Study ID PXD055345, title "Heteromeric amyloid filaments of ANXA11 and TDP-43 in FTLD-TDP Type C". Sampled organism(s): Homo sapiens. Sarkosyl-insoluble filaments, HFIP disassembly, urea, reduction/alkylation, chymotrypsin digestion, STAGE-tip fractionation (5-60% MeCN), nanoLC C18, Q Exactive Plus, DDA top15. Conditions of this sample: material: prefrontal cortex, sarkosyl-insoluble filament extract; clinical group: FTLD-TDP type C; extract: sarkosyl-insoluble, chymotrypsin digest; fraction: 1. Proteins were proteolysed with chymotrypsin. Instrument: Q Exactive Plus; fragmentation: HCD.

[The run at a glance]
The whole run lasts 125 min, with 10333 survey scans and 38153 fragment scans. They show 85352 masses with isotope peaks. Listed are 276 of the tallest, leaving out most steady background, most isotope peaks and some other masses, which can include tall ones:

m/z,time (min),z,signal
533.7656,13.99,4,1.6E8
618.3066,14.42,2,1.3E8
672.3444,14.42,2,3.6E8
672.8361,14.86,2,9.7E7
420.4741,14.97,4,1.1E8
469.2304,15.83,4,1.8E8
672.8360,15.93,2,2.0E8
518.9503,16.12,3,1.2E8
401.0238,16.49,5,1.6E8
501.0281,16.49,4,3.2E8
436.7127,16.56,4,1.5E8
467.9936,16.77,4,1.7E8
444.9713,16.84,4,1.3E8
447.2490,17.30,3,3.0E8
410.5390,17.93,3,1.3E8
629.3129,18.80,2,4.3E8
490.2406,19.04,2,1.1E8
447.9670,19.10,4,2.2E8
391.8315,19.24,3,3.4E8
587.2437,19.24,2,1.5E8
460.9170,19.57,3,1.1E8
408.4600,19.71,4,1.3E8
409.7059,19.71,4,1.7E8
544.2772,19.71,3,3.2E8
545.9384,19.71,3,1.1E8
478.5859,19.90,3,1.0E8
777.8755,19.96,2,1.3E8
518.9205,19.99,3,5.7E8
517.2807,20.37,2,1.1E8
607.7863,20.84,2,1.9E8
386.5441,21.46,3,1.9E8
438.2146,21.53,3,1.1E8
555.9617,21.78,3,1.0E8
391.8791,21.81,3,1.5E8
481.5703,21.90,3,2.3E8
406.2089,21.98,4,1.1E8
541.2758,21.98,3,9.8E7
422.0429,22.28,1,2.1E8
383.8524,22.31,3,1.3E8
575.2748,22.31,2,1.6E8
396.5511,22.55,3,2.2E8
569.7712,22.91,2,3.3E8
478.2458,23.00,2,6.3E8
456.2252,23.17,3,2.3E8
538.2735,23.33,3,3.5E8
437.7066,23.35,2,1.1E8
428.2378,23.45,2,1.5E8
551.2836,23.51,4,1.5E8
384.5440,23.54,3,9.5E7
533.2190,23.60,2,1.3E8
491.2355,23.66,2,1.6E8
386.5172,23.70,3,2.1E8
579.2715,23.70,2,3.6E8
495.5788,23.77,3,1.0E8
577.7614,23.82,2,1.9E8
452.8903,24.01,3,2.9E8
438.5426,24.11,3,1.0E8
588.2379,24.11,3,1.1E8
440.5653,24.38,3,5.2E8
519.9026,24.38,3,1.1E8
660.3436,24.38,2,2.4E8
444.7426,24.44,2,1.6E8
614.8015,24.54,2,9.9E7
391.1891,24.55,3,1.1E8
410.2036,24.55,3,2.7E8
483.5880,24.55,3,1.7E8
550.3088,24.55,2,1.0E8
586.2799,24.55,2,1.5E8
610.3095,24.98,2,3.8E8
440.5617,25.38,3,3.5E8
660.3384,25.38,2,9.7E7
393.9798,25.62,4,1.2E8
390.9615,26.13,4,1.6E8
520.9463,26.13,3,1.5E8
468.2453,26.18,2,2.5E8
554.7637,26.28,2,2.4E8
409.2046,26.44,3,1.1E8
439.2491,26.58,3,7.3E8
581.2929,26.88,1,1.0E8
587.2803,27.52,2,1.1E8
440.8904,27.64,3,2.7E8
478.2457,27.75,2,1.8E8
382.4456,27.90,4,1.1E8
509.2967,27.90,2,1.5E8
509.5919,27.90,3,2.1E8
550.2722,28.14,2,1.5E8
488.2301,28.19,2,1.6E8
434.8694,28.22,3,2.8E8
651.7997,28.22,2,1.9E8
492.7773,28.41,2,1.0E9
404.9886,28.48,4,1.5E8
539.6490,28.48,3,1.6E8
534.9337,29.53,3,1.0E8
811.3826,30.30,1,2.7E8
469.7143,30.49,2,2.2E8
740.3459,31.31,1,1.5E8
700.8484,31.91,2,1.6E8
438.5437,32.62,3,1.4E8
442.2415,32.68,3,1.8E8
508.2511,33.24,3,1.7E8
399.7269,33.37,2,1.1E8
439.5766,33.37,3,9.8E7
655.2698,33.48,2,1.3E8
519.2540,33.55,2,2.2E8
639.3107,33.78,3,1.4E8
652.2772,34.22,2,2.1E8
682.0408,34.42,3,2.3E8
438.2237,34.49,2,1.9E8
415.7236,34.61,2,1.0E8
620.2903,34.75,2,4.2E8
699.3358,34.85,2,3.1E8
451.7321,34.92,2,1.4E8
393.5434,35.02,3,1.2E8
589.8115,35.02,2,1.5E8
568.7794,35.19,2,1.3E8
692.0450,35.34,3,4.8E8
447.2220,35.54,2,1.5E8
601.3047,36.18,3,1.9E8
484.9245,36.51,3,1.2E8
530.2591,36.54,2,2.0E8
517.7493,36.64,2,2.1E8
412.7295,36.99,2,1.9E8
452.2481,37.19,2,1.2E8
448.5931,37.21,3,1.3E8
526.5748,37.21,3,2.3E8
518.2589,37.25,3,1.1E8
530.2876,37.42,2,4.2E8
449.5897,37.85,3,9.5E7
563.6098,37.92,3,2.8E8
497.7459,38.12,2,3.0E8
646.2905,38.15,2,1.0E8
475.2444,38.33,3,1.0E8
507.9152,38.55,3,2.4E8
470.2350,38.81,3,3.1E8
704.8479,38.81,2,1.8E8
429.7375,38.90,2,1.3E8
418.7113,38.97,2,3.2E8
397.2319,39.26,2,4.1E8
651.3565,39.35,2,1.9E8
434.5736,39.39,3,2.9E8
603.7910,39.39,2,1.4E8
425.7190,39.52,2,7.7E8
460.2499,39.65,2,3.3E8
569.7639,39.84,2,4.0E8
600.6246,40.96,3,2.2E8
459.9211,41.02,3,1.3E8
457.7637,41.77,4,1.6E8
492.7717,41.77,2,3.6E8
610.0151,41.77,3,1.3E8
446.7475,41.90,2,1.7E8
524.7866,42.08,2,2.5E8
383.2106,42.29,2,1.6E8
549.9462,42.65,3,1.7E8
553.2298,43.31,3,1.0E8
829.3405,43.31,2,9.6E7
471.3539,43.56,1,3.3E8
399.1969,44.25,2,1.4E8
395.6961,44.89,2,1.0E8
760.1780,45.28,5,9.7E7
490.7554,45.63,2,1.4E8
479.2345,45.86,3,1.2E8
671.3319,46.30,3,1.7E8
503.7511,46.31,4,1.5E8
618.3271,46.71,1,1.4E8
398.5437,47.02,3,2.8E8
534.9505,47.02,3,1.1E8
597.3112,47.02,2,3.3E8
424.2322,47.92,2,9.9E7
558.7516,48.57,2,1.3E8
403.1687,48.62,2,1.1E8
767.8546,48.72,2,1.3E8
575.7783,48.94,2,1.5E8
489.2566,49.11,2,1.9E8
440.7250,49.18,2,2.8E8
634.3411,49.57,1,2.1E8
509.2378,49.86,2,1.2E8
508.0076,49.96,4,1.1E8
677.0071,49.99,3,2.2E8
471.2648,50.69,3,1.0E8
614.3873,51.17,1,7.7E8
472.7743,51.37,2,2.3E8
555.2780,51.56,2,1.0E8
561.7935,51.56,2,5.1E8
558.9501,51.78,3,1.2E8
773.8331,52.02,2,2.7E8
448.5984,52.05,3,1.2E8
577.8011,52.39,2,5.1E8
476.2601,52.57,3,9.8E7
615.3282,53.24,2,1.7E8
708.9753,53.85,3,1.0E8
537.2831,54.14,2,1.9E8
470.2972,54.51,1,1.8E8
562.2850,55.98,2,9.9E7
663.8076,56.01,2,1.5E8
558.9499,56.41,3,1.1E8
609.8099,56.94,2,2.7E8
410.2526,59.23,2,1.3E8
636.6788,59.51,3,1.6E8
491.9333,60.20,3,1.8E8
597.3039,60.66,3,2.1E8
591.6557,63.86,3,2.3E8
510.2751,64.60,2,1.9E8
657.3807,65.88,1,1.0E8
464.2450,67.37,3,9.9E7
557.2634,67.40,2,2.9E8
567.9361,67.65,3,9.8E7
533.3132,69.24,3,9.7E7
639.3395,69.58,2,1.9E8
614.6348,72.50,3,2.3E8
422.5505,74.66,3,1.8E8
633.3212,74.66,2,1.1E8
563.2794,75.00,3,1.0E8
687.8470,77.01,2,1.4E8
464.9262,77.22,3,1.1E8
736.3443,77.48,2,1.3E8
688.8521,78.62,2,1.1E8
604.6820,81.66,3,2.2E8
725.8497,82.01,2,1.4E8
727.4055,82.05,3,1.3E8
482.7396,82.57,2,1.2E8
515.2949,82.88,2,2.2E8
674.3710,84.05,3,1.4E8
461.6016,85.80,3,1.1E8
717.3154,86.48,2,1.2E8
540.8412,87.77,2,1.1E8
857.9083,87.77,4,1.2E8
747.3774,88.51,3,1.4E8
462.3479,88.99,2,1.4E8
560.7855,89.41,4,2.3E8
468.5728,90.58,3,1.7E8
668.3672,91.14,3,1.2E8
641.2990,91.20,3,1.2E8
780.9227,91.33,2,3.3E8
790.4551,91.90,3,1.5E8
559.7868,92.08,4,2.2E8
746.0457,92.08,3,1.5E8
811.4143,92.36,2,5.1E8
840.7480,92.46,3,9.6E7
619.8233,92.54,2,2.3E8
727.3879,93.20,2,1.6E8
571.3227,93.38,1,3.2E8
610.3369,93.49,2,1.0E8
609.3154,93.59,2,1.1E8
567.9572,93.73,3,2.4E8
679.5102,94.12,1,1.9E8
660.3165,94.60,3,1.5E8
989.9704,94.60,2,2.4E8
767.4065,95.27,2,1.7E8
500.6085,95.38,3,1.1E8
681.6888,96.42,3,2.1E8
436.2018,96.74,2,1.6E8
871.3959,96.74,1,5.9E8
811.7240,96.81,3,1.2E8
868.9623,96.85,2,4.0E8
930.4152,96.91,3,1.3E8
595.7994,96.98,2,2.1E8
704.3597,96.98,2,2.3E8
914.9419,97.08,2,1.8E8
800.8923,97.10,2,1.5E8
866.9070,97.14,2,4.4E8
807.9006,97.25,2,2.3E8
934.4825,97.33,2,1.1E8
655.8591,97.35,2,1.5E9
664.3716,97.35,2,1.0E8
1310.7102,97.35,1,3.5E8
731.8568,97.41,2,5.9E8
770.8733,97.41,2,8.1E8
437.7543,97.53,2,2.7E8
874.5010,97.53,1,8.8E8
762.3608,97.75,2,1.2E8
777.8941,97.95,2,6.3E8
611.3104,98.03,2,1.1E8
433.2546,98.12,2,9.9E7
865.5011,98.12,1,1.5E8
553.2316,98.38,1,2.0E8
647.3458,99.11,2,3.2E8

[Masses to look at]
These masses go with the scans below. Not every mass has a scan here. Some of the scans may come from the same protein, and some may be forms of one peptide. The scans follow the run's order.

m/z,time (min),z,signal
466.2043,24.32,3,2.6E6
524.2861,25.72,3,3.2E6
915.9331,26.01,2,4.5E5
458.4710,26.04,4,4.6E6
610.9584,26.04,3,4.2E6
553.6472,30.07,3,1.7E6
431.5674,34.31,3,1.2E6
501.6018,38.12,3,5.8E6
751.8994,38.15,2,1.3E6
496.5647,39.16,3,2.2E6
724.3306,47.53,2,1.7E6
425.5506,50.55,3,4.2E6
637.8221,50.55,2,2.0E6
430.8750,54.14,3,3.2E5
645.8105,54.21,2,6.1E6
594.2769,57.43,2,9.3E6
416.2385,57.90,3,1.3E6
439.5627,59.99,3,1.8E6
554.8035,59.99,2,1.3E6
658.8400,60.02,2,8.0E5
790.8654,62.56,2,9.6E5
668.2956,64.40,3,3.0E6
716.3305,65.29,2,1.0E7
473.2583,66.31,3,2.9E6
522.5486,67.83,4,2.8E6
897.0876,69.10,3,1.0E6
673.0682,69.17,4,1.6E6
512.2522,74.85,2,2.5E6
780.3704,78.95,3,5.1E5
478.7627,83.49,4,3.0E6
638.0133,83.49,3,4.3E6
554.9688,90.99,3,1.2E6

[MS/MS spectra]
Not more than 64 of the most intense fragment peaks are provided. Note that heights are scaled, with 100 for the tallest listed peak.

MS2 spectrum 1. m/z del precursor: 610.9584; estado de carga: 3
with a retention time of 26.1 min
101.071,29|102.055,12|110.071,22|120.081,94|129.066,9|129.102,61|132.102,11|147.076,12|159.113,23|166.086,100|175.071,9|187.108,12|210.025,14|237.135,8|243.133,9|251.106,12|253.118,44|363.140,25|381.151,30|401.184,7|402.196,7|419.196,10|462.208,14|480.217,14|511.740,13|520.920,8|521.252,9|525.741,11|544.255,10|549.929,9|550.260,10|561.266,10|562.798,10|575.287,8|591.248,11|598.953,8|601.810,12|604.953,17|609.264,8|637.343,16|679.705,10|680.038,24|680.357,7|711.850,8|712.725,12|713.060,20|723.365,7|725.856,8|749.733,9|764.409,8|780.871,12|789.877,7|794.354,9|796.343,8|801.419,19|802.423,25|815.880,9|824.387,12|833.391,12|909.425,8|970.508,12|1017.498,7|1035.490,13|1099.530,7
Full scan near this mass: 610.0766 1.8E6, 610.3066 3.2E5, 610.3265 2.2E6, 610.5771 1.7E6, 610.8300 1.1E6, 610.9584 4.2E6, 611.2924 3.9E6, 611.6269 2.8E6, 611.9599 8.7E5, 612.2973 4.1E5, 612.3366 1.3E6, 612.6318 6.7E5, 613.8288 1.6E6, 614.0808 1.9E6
Marked peaks: 166.09 = y1; 253.12 = y2; 796.34 = y7; 909.43 = y8; 725.86 = y13 2+; 381.15 = b3; 480.22 = b4; 609.26 = b5; 794.35 = b7; 789.88 = b14 2+; 833.39 = b15 2+; 363.14 = b3-H2O; 462.21 = b4-H2O; 591.25 = b5-H2O; 1017.50 = b9-H2O; 637.34 = b11-H2O 2+; 723.37 = b13-H2O 2+; 780.87 = b14-H2O 2+; 824.39 = b15-H2O 2+; 102.06 = a1; 604.95 = precursor-H2O 3+; 237.14 = internal-HV; 101.07 = imm. Q; 110.07 = imm. H; 120.08 = imm. F
Peptide call: ENHVEGQKLKQDGDSF
Match confidence: firm

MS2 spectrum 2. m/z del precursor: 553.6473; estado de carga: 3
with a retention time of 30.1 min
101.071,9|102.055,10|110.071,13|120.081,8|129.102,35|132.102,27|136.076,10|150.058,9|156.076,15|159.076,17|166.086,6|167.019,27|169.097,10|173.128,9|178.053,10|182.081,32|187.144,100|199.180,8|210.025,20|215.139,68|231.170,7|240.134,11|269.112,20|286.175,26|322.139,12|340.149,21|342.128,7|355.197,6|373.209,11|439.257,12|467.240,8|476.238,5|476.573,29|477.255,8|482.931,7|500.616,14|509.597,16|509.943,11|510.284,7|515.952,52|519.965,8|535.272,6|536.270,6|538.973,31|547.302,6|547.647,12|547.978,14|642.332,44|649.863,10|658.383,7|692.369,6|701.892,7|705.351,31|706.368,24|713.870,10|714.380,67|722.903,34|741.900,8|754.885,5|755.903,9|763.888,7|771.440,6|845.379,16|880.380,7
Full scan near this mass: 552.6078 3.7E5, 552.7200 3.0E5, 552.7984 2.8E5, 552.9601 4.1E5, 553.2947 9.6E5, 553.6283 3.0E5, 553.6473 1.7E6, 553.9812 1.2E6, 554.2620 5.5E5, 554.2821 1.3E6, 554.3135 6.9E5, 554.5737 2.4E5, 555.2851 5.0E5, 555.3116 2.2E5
Marked peaks: 132.10 = y1; 231.17 = y2; 658.38 = y12 2+; 439.26 = y12 3+; 722.90 = y13 2+; 519.97 = y14 3+; 215.14 = b2; 649.86 = y12-NH3 2+; 706.37 = b13-NH3 2+; 755.90 = b14-NH3 2+; 187.14 = a2; 547.65 = precursor-H2O 3+; 102.06 = imm. E; 547.98 = precursor-H2O 3+ isotope
Peptide call: TIESTRVRGRTGNVL
Match confidence: good

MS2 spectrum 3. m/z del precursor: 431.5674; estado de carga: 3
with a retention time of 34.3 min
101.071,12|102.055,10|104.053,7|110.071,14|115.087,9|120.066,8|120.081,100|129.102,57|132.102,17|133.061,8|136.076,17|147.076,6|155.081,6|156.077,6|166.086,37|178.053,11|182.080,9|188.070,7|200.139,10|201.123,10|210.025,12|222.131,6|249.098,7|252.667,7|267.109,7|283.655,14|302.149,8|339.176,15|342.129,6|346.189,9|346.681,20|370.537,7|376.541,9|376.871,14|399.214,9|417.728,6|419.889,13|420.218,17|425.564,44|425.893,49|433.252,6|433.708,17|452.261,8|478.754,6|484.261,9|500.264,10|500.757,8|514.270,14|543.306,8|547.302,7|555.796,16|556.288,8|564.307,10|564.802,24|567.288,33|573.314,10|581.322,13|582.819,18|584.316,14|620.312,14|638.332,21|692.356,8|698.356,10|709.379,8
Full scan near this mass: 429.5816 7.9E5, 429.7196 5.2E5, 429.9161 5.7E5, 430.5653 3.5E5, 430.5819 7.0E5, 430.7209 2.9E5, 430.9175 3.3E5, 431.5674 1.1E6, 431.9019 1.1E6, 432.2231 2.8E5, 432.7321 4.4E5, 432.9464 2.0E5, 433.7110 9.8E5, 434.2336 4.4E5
Marked peaks: 166.09 = y1; 581.32 = y4; 709.38 = y5; 547.30 = y8 2+; 582.82 = y9 2+; 584.32 = b5; 500.26 = b8 2+; 564.31 = b9 2+; 433.25 = y3-NH3; 692.36 = y5-NH3; 346.68 = y5-NH3 2+; 339.18 = b3-NH3; 452.26 = b4-NH3; 567.29 = b5-NH3; 283.66 = b5-H2O 2+; 555.80 = b9-NH3 2+; 101.07 = a1; 425.56 = precursor-H2O 3+; 425.89 = precursor-NH3 3+; 104.05 = imm. M; 120.08 = imm. F
Peptide call: QARLDQMRKF
Match confidence: firm

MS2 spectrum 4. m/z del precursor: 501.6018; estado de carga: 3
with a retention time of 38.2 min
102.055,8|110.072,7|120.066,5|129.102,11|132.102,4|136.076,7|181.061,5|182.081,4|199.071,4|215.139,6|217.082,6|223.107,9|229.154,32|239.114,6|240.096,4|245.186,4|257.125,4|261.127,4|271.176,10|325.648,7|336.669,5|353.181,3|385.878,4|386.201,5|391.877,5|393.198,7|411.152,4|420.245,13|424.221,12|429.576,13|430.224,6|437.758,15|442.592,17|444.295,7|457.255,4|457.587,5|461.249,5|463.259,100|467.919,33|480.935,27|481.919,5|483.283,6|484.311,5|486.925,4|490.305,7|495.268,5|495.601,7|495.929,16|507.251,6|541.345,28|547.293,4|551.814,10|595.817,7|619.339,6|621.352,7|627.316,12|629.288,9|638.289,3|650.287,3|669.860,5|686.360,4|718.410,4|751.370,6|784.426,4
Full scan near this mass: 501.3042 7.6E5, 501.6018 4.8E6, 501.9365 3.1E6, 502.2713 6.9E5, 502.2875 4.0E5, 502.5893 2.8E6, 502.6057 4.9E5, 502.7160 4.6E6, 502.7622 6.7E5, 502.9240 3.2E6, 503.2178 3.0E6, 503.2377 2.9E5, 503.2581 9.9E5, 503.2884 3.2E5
Marked peaks: 120.07 = y1; 619.34 = y5; 718.41 = y6; 437.76 = y7 2+; 495.27 = y8 2+; 551.81 = y9 2+; 420.25 = y10 3+; 463.26 = y11 3+; 629.29 = b5; 393.20 = b6 2+; 507.25 = b8 2+; 102.06 = y1-H2O; 215.14 = y2-H2O; 621.35 = y10-NH3 2+; 627.32 = b10-NH3 2+; 217.08 = a2; 495.60 = precursor-H2O 3+; 495.93 = precursor-NH3 3+
Peptide call: DERIDRVETRIT
Match confidence: firm

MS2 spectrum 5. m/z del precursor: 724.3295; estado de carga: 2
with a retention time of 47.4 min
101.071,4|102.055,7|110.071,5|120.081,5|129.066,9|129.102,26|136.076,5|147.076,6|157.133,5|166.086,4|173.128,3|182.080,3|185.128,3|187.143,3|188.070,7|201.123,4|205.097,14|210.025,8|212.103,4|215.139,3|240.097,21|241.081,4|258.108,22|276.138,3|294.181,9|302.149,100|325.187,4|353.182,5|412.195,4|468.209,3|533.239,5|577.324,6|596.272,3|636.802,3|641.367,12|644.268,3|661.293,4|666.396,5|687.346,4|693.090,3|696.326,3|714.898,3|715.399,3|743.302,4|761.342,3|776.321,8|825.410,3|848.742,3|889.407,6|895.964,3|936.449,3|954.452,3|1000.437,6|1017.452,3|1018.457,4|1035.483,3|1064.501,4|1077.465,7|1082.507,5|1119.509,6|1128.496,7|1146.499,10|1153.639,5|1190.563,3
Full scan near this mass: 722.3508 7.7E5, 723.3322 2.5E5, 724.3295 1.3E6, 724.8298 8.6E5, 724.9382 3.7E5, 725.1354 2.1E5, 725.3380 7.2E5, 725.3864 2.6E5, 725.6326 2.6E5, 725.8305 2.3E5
Marked peaks: 205.10 = y1; 302.15 = y2; 687.35 = y5; 1077.47 = y8; 258.11 = b2; 889.41 = b7; 1018.46 = b8; 1146.50 = b9; 412.20 = y3-H2O; 240.10 = b2-H2O; 241.08 = b2-NH3; 353.18 = b3-H2O; 468.21 = b4-H2O; 596.27 = b5-H2O; 743.30 = b6-H2O; 825.41 = b7-CH4SO; 954.45 = b8-CH4SO; 1000.44 = b8-H2O; 1082.51 = b9-CH4SO; 1128.50 = b9-H2O; 102.06 = a1; 276.14 = internal-M(ox)K; 533.24 = internal-QM(ox)KE; 101.07 = imm. Q
Peptide call: EQIDQM(ox)KEQPW
Match confidence: firm

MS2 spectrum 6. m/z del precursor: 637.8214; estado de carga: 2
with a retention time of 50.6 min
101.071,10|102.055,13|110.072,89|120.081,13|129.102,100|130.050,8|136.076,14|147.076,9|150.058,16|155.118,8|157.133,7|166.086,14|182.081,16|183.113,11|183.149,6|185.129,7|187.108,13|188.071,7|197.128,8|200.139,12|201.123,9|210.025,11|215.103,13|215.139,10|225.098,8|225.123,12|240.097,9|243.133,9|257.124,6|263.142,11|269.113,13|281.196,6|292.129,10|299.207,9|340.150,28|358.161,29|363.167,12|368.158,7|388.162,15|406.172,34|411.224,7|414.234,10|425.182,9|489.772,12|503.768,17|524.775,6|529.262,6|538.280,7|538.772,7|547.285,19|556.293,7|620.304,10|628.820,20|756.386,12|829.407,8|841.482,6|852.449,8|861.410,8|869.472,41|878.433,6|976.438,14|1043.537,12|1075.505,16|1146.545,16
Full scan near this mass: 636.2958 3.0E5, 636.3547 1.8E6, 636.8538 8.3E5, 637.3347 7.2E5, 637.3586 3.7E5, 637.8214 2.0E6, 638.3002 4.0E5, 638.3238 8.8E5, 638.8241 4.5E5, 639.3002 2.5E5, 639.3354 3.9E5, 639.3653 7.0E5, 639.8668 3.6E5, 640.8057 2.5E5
Marked peaks: 182.08 = y1; 269.11 = y2; 406.17 = y3; 861.41 = y7; 976.44 = y8; 1075.51 = y9; 1146.55 = y10; 200.14 = b2; 299.21 = b3; 414.23 = b4; 529.26 = b5; 756.39 = b7; 869.47 = b8; 503.77 = b9 2+; 547.29 = b10 2+; 388.16 = y3-H2O; 183.11 = b2-NH3; 281.20 = b3-H2O; 852.45 = b8-NH3; 538.28 = b10-H2O 2+; 538.77 = b10-NH3 2+; 841.48 = a8; 628.82 = precursor-H2O 2+; 187.11 = internal-VD-CO; 215.10 = internal-VD; 225.10 = internal-HS; 110.07 = imm. H; 136.08 = imm. Y
Peptide call: KAVDDLNLHSY
Match confidence: firm

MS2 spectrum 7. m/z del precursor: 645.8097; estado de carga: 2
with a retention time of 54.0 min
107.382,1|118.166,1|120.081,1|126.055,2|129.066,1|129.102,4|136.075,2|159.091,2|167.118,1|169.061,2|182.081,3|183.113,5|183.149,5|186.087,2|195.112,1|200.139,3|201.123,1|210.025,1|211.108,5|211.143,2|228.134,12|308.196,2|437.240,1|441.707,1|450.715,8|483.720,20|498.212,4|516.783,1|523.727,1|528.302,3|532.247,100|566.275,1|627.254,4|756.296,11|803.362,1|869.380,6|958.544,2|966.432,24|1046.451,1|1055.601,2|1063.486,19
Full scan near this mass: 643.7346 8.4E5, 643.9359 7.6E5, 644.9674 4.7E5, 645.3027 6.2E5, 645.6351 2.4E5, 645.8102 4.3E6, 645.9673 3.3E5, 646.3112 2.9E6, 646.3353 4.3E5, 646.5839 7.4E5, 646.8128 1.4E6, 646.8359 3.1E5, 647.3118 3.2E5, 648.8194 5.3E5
Marked peaks: 182.08 = y1; 498.21 = y3; 627.25 = y4; 756.30 = y5; 869.38 = y6; 966.43 = y7; 483.72 = y7 2+; 1063.49 = y8; 532.25 = y8 2+; 228.13 = b2; 1046.45 = y8-NH3; 211.11 = b2-NH3; 200.14 = a2; 167.12 = internal-PP-CO; 183.15 = internal-PI-CO; 195.11 = internal-PP; 211.14 = internal-PI; 308.20 = internal-PPI; 437.24 = internal-PPIE; 136.08 = imm. Y
Peptide call: LNPPIEEC(cam)RY
Match confidence: firm

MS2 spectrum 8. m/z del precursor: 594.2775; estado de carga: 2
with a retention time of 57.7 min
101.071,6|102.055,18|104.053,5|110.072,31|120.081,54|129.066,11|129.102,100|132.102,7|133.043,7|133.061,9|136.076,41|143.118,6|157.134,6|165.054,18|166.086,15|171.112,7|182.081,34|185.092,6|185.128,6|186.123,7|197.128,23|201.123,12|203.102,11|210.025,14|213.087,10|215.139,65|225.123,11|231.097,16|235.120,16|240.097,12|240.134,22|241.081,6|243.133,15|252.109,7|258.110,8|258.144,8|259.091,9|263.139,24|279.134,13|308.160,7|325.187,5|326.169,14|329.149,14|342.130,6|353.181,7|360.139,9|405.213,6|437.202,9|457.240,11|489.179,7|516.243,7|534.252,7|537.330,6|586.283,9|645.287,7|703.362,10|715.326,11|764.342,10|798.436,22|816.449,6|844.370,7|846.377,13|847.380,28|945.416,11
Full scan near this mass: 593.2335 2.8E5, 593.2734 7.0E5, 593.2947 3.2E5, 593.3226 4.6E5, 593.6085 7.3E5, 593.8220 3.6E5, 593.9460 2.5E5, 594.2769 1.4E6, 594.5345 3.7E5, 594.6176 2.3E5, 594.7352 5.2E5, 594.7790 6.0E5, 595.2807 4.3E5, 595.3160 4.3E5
Marked peaks: 182.08 = y1; 329.15 = y2; 457.24 = y3; 586.28 = y4; 715.33 = y5; 844.37 = y6; 945.42 = y7; 243.13 = b2; 225.12 = b2-H2O; 326.17 = b3-H2O; 102.06 = a1; 215.14 = a2; 342.13 = internal-TEE-H2O; 360.14 = internal-TEE; 405.21 = internal-EKF; 489.18 = internal-TEEE; 534.25 = internal-EEKF; 120.08 = imm. F; 136.08 = imm. Y
Peptide call: ELTEEEKFY
Match confidence: firm

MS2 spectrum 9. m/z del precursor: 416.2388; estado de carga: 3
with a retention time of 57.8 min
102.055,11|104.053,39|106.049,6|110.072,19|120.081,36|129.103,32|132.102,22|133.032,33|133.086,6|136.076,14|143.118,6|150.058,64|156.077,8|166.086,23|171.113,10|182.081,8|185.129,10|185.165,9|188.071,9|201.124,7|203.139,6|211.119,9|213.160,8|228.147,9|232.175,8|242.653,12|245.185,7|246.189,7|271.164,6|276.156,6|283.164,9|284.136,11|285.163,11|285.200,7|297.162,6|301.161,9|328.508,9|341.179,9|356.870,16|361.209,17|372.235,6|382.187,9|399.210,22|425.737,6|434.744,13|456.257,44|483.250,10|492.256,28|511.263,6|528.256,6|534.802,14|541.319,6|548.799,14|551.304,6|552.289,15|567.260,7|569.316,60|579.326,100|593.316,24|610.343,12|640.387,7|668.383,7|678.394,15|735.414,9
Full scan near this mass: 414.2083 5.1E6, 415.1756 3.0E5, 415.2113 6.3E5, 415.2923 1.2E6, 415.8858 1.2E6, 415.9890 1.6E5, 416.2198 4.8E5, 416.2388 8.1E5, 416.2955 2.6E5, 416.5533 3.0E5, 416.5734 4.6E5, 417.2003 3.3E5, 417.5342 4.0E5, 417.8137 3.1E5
Marked peaks: 166.09 = y1; 579.33 = y5; 678.39 = y6; 735.41 = y7; 399.21 = b3; 569.32 = b5; 668.38 = b6; 541.32 = b10 2+; 382.19 = b3-NH3; 551.30 = b5-H2O; 552.29 = b5-NH3; 276.16 = b5-H2O 2+; 640.39 = a6; 301.16 = internal-SGR; 120.08 = imm. F
Peptide call: QRNLGVSGRIF
Match confidence: firm

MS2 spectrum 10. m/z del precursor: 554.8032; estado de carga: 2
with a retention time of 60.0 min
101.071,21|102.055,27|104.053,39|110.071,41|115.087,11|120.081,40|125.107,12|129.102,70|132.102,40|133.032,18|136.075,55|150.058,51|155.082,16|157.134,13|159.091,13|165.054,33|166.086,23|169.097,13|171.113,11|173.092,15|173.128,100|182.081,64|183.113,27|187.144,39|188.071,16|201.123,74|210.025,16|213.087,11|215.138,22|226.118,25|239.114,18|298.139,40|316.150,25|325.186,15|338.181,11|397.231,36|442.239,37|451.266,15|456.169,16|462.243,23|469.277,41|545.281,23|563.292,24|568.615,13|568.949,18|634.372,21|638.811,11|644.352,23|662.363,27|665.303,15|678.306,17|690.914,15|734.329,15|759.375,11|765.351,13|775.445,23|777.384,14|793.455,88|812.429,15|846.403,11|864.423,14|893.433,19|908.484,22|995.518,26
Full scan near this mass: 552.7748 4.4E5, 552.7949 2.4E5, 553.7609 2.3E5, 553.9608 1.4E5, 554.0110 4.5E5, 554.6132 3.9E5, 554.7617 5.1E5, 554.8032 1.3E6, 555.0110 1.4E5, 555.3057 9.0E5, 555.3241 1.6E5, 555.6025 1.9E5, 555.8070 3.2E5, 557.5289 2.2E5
Marked peaks: 132.10 = y1; 469.28 = y4; 793.46 = y7; 397.23 = y7 2+; 908.48 = y8; 995.52 = y9; 201.12 = b2; 316.15 = b3; 777.38 = b7; 451.27 = y4-H2O; 775.45 = y7-H2O; 183.11 = b2-H2O; 298.14 = b3-H2O; 759.38 = b7-H2O; 173.13 = a2; 325.19 = internal-PQV; 338.18 = internal-VHT; 462.24 = internal-PQVH; 563.29 = internal-PQVHT; 662.36 = internal-PQVHTV; 101.07 = imm. Q; 110.07 = imm. H
Peptide call: LSDPQVHTVL
Match confidence: firm

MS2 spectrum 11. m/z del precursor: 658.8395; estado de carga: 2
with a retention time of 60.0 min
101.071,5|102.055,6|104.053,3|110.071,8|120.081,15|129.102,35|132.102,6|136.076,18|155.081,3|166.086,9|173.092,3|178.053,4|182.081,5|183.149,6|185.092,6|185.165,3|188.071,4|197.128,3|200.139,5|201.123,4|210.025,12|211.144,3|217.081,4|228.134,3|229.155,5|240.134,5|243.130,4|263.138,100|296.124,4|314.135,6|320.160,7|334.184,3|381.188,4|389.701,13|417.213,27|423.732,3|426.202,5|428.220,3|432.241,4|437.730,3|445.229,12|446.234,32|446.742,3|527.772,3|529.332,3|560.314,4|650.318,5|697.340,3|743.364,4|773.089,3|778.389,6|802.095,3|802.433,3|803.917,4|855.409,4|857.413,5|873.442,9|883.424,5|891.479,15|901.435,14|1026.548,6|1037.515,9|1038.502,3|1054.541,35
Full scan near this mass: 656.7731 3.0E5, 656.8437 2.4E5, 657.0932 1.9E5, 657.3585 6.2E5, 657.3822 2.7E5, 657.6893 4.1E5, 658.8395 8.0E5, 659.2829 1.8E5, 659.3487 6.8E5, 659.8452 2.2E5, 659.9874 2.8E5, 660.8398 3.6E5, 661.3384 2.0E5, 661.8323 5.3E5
Marked peaks: 166.09 = y1; 263.14 = y2; 426.20 = y3; 200.14 = b2; 778.39 = b7; 389.70 = b7 2+; 891.48 = b8; 1054.54 = b9; 527.77 = b9 2+; 381.19 = b7-NH3 2+; 437.73 = b8-NH3 2+; 1037.52 = b9-NH3; 1026.55 = a9; 101.07 = imm. Q; 110.07 = imm. H; 120.08 = imm. F; 136.08 = imm. Y
Peptide call: KAHQANQLYPF
Match confidence: firm

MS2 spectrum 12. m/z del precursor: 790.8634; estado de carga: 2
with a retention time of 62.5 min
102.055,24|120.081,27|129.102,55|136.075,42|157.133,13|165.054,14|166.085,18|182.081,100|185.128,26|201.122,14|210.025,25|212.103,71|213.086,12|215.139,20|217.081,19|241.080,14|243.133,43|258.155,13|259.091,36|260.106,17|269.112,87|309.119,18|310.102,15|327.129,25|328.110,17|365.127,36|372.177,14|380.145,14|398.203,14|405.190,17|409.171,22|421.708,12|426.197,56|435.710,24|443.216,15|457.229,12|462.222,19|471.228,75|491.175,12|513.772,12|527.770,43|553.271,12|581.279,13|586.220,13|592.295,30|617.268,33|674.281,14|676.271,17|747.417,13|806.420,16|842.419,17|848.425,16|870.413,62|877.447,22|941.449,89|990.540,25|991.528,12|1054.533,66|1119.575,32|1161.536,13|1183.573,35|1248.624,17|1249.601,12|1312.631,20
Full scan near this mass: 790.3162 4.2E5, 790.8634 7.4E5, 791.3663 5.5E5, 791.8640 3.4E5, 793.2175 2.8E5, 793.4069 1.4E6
Marked peaks: 182.08 = y1; 269.11 = y2; 258.16 = b2; 405.19 = b3; 617.27 = b5; 870.41 = b8; 435.71 = b8 2+; 941.45 = b9; 471.23 = b9 2+; 1054.53 = b10; 527.77 = b10 2+; 1183.57 = b11; 592.30 = b11 2+; 380.15 = y3-H2O; 553.27 = b5-CH4SO; 877.45 = b9-CH4SO; 462.22 = b9-H2O 2+; 990.54 = b10-CH4SO; 1119.58 = b11-CH4SO; 1248.62 = b12-CH4SO; 842.42 = a8; 157.13 = internal-AL-CO; 185.13 = internal-AL; 213.09 = internal-PD; 215.14 = internal-LE-CO; 217.08 = internal-ES; 241.08 = internal-EE-H2O; 243.13 = internal-LE; 259.09 = internal-EE; 372.18 = internal-LEE; 443.22 = internal-ALEE; 102.06 = imm. E; 136.08 = imm. Y
Peptide call: TRM(ox)PDGPVALEESY
Match confidence: firm

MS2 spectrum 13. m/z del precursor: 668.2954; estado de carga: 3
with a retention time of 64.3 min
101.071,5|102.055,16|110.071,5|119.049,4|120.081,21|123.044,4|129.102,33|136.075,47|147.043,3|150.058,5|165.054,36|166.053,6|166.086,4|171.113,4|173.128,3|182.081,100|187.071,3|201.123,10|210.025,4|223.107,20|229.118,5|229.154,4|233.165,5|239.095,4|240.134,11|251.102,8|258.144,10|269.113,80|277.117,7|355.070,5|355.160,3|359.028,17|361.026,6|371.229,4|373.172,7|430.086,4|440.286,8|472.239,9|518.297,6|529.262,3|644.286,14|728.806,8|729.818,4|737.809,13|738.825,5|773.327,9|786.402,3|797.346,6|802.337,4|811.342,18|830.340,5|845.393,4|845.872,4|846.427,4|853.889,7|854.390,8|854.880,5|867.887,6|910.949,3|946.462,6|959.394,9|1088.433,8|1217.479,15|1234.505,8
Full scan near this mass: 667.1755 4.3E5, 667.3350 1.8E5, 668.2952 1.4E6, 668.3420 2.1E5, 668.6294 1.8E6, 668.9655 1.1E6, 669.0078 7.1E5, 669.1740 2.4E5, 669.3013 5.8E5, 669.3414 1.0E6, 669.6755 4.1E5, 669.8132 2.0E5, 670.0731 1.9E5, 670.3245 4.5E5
Marked peaks: 182.08 = y1; 269.11 = y2; 786.40 = y6; 258.14 = b2; 373.17 = b3; 472.24 = b4; 529.26 = b5; 644.29 = b6; 773.33 = b7; 959.39 = b9; 1088.43 = b10; 1217.48 = b11; 737.81 = b13 2+; 811.34 = b14 2+; 867.89 = b15 2+; 251.10 = y2-H2O; 240.13 = b2-H2O; 355.16 = b3-H2O; 728.81 = b13-H2O 2+; 802.34 = b14-H2O 2+; 173.13 = internal-IS-CO; 187.07 = internal-EG; 201.12 = internal-IS; 277.12 = internal-EF; 518.30 = internal-KEFI; 102.06 = imm. E; 120.08 = imm. F; 136.08 = imm. Y
Peptide call: KEDVGDEGEEEKEFISY
Match confidence: firm

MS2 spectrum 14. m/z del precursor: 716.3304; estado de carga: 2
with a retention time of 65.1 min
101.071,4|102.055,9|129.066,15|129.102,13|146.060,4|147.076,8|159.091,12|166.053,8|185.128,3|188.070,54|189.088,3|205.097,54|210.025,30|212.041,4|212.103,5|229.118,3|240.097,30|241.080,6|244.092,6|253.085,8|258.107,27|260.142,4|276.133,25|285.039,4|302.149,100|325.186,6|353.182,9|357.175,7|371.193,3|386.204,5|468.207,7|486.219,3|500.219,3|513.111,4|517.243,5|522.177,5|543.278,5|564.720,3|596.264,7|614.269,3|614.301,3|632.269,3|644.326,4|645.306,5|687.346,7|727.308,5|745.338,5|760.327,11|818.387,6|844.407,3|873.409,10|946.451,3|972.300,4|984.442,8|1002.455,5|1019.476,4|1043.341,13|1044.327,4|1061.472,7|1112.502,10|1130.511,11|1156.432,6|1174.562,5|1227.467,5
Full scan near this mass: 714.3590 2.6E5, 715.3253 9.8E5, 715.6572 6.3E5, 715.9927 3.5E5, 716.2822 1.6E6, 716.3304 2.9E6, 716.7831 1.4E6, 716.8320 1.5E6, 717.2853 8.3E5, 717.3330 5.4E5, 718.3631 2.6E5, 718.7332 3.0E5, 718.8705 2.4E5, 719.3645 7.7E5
Against scan 5, this peptide measures about 16.00 Da lighter. Shared peaks include that scan's b2, y1, y2 and y5. Shifted by that mass: scan 5's b7 to 873.41, b8 to 1002.46, b9 to 1130.51, y8 to 1061.47.
Marked peaks: 205.10 = y1; 302.15 = y2; 687.35 = y5; 818.39 = y6; 946.45 = y7; 1061.47 = y8; 1174.56 = y9; 258.11 = b2; 371.19 = b3; 486.22 = b4; 614.27 = b5; 873.41 = b7; 1002.46 = b8; 1130.51 = b9; 240.10 = b2-H2O; 241.08 = b2-NH3; 353.18 = b3-H2O; 468.21 = b4-H2O; 596.26 = b5-H2O; 727.31 = b6-H2O; 984.44 = b8-H2O; 1112.50 = b9-H2O; 102.06 = a1; 229.12 = internal-ID; 244.09 = internal-DQ; 260.14 = internal-MK; 357.18 = internal-QID; 386.20 = internal-KEQ; 517.24 = internal-QMKE; 101.07 = imm. Q; 159.09 = imm. W
Peptide call: EQIDQMKEQPW
Match confidence: firm

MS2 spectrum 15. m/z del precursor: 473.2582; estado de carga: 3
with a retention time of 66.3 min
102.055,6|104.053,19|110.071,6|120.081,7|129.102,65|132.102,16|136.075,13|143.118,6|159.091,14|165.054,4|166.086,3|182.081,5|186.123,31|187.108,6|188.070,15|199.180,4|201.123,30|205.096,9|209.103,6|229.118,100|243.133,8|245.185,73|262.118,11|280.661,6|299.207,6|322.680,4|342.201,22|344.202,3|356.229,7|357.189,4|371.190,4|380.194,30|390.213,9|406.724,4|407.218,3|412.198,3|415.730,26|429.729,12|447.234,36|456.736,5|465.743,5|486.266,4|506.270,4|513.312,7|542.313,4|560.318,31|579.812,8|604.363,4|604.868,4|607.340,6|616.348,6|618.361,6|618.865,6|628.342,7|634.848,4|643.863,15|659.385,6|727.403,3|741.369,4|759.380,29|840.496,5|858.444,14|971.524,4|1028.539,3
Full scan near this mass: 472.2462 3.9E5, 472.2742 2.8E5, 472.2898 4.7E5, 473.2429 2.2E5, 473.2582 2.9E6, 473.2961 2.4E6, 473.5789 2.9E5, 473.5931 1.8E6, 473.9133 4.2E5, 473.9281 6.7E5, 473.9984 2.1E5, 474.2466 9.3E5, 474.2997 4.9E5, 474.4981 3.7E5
Marked peaks: 205.10 = y1; 262.12 = y2; 390.21 = y3; 447.23 = y4; 560.32 = y5; 280.66 = y5 2+; 659.39 = y6; 579.81 = y10 2+; 643.86 = y11 2+; 322.68 = b5 2+; 759.38 = b6; 380.19 = b6 2+; 858.44 = b7; 429.73 = b7 2+; 971.52 = b8; 486.27 = b8 2+; 607.34 = b11 2+; 741.37 = b6-H2O; 371.19 = b6-H2O 2+; 506.27 = b9-NH3 2+; 299.21 = internal-LGK; 356.23 = internal-LGKG; 513.31 = internal-KRVE; 102.06 = imm. E; 104.05 = imm. M; 159.09 = imm. W
Peptide call: MKRVEDVLGKGW
Match confidence: firm

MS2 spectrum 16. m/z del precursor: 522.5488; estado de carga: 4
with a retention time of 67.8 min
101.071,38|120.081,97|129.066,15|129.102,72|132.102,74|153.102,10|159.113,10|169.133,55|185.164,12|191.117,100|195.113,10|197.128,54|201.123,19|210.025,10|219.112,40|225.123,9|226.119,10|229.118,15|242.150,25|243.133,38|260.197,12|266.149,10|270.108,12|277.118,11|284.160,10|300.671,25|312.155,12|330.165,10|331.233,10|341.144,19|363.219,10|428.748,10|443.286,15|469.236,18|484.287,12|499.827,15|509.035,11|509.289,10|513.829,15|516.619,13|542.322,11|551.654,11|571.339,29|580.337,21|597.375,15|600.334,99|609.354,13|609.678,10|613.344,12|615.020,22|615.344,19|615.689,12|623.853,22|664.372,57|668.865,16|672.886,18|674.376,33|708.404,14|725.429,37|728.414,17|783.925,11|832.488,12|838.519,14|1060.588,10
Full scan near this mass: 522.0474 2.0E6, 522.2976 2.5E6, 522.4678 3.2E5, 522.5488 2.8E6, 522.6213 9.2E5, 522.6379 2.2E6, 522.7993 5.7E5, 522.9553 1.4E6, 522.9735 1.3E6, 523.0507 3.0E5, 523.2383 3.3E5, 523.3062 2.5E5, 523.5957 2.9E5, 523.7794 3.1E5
Marked peaks: 132.10 = y1; 219.11 = b2; 513.83 = b9 2+; 571.34 = b10 2+; 664.37 = b12 2+; 728.41 = b13 2+; 580.34 = b16 3+; 609.35 = b17 3+; 242.15 = y2-H2O; 243.13 = y2-NH3; 330.17 = y3-NH3; 191.12 = a2; 266.15 = internal-PVS-H2O; 284.16 = internal-PVS; 101.07 = imm. Q; 120.08 = imm. F
Peptide call: AFIKRTPVIDADKPVSSQL at M+2
Match confidence: good

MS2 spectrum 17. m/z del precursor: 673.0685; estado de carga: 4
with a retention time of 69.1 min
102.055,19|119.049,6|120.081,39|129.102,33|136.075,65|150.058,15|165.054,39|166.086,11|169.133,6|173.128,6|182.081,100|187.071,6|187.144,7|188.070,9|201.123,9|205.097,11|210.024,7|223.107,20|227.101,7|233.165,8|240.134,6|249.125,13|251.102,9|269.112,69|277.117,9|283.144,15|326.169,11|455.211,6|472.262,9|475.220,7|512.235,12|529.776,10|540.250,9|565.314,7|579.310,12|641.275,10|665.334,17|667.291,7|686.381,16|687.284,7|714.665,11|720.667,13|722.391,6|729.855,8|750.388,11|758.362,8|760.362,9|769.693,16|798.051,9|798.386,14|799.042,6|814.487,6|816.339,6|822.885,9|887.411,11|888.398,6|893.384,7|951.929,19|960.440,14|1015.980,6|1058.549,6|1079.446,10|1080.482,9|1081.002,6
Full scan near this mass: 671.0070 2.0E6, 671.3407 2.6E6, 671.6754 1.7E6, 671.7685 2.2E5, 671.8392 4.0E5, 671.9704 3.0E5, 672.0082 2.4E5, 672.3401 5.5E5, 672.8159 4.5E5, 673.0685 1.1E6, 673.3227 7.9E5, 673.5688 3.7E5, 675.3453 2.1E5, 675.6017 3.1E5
Marked peaks: 182.08 = y1; 269.11 = y2; 686.38 = b6; 472.26 = b8 2+; 1058.55 = b9; 529.78 = b9 2+; 579.31 = b10 2+; 665.33 = b12 2+; 729.86 = b13 2+; 758.36 = b14 2+; 822.89 = b15 2+; 887.41 = b16 2+; 951.93 = b17 2+; 1015.98 = b18 2+; 720.67 = b19 3+; 769.69 = b20 3+; 251.10 = y2-H2O; 201.12 = a2; 187.07 = internal-EG; 249.13 = internal-EF-CO; 277.12 = internal-EF; 102.06 = imm. E; 120.08 = imm. F; 136.08 = imm. Y
Peptide call: VERSTLKEDVGDEGEEEKEFISY at M+1
Match confidence: firm

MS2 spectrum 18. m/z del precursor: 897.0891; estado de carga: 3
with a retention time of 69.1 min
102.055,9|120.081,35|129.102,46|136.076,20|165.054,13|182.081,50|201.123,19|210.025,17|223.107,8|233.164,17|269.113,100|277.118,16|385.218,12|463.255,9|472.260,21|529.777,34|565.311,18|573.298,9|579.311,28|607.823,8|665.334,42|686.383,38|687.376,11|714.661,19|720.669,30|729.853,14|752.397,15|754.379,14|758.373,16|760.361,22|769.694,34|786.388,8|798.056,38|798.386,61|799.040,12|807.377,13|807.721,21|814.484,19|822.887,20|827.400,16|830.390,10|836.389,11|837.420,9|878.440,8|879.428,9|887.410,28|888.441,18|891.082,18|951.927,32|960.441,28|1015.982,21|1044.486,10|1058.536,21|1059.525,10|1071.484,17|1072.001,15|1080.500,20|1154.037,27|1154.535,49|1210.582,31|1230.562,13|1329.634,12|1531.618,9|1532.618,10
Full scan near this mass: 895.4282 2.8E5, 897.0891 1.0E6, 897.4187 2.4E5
Marked peaks: 182.08 = y1; 269.11 = y2; 786.39 = y6; 1044.49 = y8; 1230.56 = y10; 1531.62 = y13; 385.22 = b3; 472.26 = b4; 573.30 = b5; 686.38 = b6; 814.48 = b7; 1058.54 = b9; 529.78 = b9 2+; 579.31 = b10 2+; 607.82 = b11 2+; 665.33 = b12 2+; 729.85 = b13 2+; 758.37 = b14 2+; 822.89 = b15 2+; 887.41 = b16 2+; 951.93 = b17 2+; 1015.98 = b18 2+; 1080.50 = b19 2+; 1154.04 = b20 2+; 1210.58 = b21 2+; 463.26 = b8-H2O 2+; 1071.48 = b19-H2O 2+; 1072.00 = b19-NH3 2+; 201.12 = a2; 891.08 = precursor-NH3 3+; 277.12 = internal-EF; 102.06 = imm. E; 120.08 = imm. F; 136.08 = imm. Y; 1154.54 = b20 2+ isotope; 1532.62 = y13 isotope
Peptide call: VERSTLKEDVGDEGEEEKEFISY at M+1
Match confidence: firm

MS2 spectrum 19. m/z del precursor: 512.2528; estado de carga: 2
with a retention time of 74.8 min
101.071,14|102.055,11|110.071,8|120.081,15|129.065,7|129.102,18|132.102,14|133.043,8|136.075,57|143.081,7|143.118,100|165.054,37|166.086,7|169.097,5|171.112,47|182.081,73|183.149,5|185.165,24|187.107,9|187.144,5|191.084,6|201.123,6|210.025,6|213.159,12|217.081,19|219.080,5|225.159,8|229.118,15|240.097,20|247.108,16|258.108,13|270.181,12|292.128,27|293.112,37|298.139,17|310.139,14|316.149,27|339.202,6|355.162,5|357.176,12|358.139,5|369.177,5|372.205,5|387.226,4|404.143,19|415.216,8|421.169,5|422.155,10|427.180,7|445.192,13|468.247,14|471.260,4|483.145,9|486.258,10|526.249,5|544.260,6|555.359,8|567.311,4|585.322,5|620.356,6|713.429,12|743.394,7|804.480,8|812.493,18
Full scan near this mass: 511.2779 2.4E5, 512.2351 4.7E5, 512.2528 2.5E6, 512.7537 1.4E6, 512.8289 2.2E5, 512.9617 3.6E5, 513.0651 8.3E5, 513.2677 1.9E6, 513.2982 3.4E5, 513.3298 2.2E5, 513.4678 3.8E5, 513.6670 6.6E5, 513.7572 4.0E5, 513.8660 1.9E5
Marked peaks: 182.08 = y1; 310.14 = y2; 171.11 = b2; 270.18 = b3; 486.26 = b5; 585.32 = b6; 292.13 = y2-H2O; 293.11 = y2-NH3; 421.17 = y3-H2O; 422.16 = y3-NH3; 339.20 = b4-H2O; 468.25 = b5-H2O; 567.31 = b6-H2O; 143.12 = a2; 169.10 = internal-VS-H2O; 185.17 = internal-IV-CO; 187.11 = internal-VS; 201.12 = internal-EV-CO; 213.16 = internal-IV; 217.08 = internal-SE; 229.12 = internal-EV; 240.10 = internal-EQ-H2O; 258.11 = internal-EQ; 298.14 = internal-VSE-H2O; 316.15 = internal-VSE; 357.18 = internal-VEQ; 415.22 = internal-VSEV; 445.19 = internal-SEVE; 101.07 = imm. Q; 102.06 = imm. E; 136.08 = imm. Y
Peptide call: GIVSEVEQY
Match confidence: firm

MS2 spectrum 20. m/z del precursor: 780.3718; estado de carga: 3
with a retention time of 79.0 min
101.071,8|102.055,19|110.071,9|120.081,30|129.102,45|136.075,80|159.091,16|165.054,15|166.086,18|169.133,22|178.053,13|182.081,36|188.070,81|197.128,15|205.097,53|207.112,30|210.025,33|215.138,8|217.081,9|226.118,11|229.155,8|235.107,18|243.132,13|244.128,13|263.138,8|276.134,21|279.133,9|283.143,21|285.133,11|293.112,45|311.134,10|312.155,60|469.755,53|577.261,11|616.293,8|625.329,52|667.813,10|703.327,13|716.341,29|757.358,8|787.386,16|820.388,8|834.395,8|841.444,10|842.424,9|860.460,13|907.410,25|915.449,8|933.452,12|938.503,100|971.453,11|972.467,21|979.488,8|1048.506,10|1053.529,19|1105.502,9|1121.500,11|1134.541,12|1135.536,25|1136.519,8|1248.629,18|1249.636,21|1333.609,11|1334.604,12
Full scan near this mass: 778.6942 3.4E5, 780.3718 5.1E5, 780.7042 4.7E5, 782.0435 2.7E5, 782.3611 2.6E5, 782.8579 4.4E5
Marked peaks: 205.10 = y1; 276.13 = y2; 820.39 = y7; 907.41 = y8; 1121.50 = y10; 1134.54 = y20 2+; 235.11 = b2; 577.26 = b5; 834.40 = b7; 933.45 = b8; 1048.51 = b9; 1105.50 = b10; 1333.61 = b12; 979.49 = y18-H2O 2+; 915.45 = b8-H2O; 207.11 = a2; 102.06 = imm. E; 136.08 = imm. Y; 159.09 = imm. W; 1334.60 = b12 isotope
Peptide call: AYENVKEVDGLDVSKEGTEAW
Match confidence: firm

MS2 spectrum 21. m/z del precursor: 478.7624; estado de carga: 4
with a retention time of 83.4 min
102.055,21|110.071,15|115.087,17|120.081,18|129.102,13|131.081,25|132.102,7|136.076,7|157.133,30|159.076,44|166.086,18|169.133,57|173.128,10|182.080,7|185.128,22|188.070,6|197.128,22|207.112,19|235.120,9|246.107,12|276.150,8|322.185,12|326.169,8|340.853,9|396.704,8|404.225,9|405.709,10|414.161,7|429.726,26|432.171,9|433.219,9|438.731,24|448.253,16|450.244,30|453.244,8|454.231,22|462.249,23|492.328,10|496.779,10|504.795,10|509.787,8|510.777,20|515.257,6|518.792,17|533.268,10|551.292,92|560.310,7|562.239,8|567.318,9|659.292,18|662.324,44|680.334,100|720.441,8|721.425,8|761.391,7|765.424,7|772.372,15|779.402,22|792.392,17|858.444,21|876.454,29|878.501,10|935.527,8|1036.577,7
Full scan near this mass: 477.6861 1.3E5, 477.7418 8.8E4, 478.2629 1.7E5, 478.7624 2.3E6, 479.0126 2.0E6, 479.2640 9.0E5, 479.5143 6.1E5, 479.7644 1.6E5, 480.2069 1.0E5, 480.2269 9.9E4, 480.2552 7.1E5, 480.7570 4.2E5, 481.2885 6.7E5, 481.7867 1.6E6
Marked peaks: 166.09 = y1; 322.19 = y2; 450.24 = y3; 551.29 = y4; 276.15 = y4 2+; 680.33 = y5; 779.40 = y6; 876.45 = y7; 438.73 = y7 2+; 159.08 = b2; 246.11 = b3; 432.17 = b5; 405.71 = b8 2+; 462.25 = b9 2+; 1036.58 = b10; 518.79 = b10 2+; 567.32 = b11 2+; 433.22 = y3-NH3; 662.32 = y5-H2O; 761.39 = y6-H2O; 858.44 = y7-H2O; 429.73 = y7-H2O 2+; 414.16 = b5-H2O; 792.39 = b8-H2O; 396.70 = b8-H2O 2+; 453.24 = b9-H2O 2+; 509.79 = b10-H2O 2+; 131.08 = a2; 169.13 = internal-PV-CO; 197.13 = internal-PV; 326.17 = internal-PVE; 492.33 = internal-IKHL; 515.26 = internal-ETQR; 102.06 = imm. E; 110.07 = imm. H; 120.08 = imm. F
Peptide call: TGSADIKHLLPVETQRF
Match confidence: firm

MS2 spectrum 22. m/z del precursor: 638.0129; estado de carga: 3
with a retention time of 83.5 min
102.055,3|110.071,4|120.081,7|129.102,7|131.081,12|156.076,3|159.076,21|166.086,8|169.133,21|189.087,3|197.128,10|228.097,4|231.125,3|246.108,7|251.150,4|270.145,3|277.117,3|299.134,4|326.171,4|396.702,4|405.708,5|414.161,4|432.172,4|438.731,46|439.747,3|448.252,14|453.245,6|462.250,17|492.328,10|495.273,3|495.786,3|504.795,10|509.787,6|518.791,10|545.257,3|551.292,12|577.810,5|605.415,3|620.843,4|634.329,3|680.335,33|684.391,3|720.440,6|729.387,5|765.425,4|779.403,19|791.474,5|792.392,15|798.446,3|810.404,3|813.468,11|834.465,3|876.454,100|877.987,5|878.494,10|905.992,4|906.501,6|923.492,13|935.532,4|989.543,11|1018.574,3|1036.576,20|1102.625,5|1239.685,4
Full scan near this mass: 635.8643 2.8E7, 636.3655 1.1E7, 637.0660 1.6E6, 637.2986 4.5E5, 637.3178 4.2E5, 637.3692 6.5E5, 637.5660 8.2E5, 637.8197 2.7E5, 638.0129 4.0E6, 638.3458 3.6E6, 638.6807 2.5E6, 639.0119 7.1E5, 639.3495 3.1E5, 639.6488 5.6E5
The same neutral mass as scan 21, in a different charge state and at about the same time. The peaks in common include that scan's b10, b10 2+, y1, y4, y5, y6, y7 and y7 2+.
Marked peaks: 166.09 = y1; 551.29 = y4; 680.34 = y5; 779.40 = y6; 876.45 = y7; 438.73 = y7 2+; 989.54 = y8; 495.27 = y8 2+; 1102.63 = y9; 1239.69 = y10; 684.39 = y11 2+; 798.45 = y13 2+; 905.99 = y16 2+; 159.08 = b2; 246.11 = b3; 432.17 = b5; 545.26 = b6; 810.40 = b8; 405.71 = b8 2+; 923.49 = b9; 462.25 = b9 2+; 1036.58 = b10; 518.79 = b10 2+; 228.10 = b3-H2O; 299.13 = b4-H2O; 414.16 = b5-H2O; 792.39 = b8-H2O; 396.70 = b8-H2O 2+; 453.25 = b9-H2O 2+; 1018.57 = b10-H2O; 509.79 = b10-H2O 2+; 131.08 = a2; 169.13 = internal-PV-CO; 197.13 = internal-PV; 251.15 = internal-HL; 326.17 = internal-PVE; 492.33 = internal-IKHL; 102.06 = imm. E; 110.07 = imm. H; 120.08 = imm. F; 906.50 = y16 2+ isotope
Peptide call: TGSADIKHLLPVETQRF
Match confidence: firm

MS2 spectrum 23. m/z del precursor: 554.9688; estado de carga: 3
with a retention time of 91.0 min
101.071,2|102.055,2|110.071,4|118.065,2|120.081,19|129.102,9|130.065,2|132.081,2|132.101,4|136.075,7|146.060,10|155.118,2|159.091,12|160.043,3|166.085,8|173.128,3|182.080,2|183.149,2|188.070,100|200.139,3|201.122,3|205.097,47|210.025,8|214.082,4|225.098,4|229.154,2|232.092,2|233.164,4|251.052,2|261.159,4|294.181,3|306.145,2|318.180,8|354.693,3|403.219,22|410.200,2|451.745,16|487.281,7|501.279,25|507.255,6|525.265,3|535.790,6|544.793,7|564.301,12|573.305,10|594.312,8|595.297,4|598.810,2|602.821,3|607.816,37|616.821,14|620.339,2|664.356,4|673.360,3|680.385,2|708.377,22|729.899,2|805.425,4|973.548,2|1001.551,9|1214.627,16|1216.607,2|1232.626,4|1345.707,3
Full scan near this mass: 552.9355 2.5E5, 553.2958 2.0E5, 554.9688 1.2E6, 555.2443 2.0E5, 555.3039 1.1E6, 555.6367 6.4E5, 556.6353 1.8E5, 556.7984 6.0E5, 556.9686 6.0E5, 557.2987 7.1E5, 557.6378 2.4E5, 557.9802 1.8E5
Marked peaks: 205.10 = y1; 318.18 = y2; 225.10 = b2; 595.30 = b5; 708.38 = b6; 354.69 = b6 2+; 805.43 = b7; 403.22 = b7 2+; 451.75 = b8 2+; 1001.55 = b9; 501.28 = b9 2+; 544.79 = b10 2+; 573.31 = b11 2+; 1232.63 = b12; 616.82 = b12 2+; 1345.71 = b13; 673.36 = b13 2+; 729.90 = b14 2+; 535.79 = b10-H2O 2+; 564.30 = b11-H2O 2+; 1214.63 = b12-H2O; 607.82 = b12-H2O 2+; 664.36 = b13-H2O 2+; 680.39 = a6; 173.13 = internal-SI-CO; 201.12 = internal-SI; 214.08 = internal-SGS-H2O; 232.09 = internal-SGS; 294.18 = internal-PPV; 525.27 = internal-PPVSGS; 110.07 = imm. H; 159.09 = imm. W
Peptide call: SHVRDLPPVSGSIIW
Match confidence: firm

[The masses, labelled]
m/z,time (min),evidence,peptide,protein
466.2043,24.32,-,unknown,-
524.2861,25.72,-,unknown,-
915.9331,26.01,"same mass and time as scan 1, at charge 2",ENHVEGQKLKQDGDSF,DYNC1H1
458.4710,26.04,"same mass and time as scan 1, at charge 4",ENHVEGQKLKQDGDSF,DYNC1H1
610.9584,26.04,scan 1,ENHVEGQKLKQDGDSF,DYNC1H1
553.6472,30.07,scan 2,TIESTRVRGRTGNVL,DYNC1H1
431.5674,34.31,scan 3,QARLDQMRKF,DYNC1H1
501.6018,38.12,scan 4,DERIDRVETRIT,DYNC1H1
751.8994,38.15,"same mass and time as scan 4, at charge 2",DERIDRVETRIT,DYNC1H1
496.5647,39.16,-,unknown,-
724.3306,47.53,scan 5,EQIDQM(ox)KEQPW,DYNC1H1
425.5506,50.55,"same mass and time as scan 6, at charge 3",KAVDDLNLHSY,DYNC1H1
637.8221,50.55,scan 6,KAVDDLNLHSY,DYNC1H1
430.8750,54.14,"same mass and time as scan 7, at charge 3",LNPPIEEC(cam)RY,DYNC1H1
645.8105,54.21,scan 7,LNPPIEEC(cam)RY,DYNC1H1
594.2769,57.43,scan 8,ELTEEEKFY,DYNC1H1
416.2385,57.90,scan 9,QRNLGVSGRIF,DYNC1H1
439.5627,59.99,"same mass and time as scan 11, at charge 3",KAHQANQLYPF,DYNC1H1
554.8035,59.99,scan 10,LSDPQVHTVL,DYNC1H1
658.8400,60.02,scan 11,KAHQANQLYPF,DYNC1H1
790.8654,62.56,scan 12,TRM(ox)PDGPVALEESY,DYNC1H1
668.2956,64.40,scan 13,KEDVGDEGEEEKEFISY,DYNC1H1
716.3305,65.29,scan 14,EQIDQMKEQPW,DYNC1H1
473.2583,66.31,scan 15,MKRVEDVLGKGW,DYNC1H1
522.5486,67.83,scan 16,AFIKRTPVIDADKPVSSQL at M+2,DYNC1H1
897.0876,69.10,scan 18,VERSTLKEDVGDEGEEEKEFISY at M+1,DYNC1H1
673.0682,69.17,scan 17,VERSTLKEDVGDEGEEEKEFISY at M+1,DYNC1H1
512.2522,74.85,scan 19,GIVSEVEQY,DYNC1H1
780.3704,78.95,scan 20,AYENVKEVDGLDVSKEGTEAW,DYNC1H1
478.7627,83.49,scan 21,TGSADIKHLLPVETQRF,DYNC1H1
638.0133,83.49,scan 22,TGSADIKHLLPVETQRF,DYNC1H1
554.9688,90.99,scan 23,SHVRDLPPVSGSIIW,DYNC1H1

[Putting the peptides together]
- Scans 1, 2, 3, 4, 5, 6, 7, 8, 9, 10, 11, 12, 13, 14, 15, 16, 17, 18, 19, 20, 21, 22 and 23: 20 peptides of Cytoplasmic dynein 1 heavy chain 1 (DYNC1H1, Q14204). These scans cover residues 69-101, 117-135, 460-469, 526-546, 554-565, 636-650, 662-689, 708-733, 767-777, 883-893, 971-980, 1011-1019, 1024-1037, 1042-1050, 1341-1351 and 1552-1568 of its 4646 residues.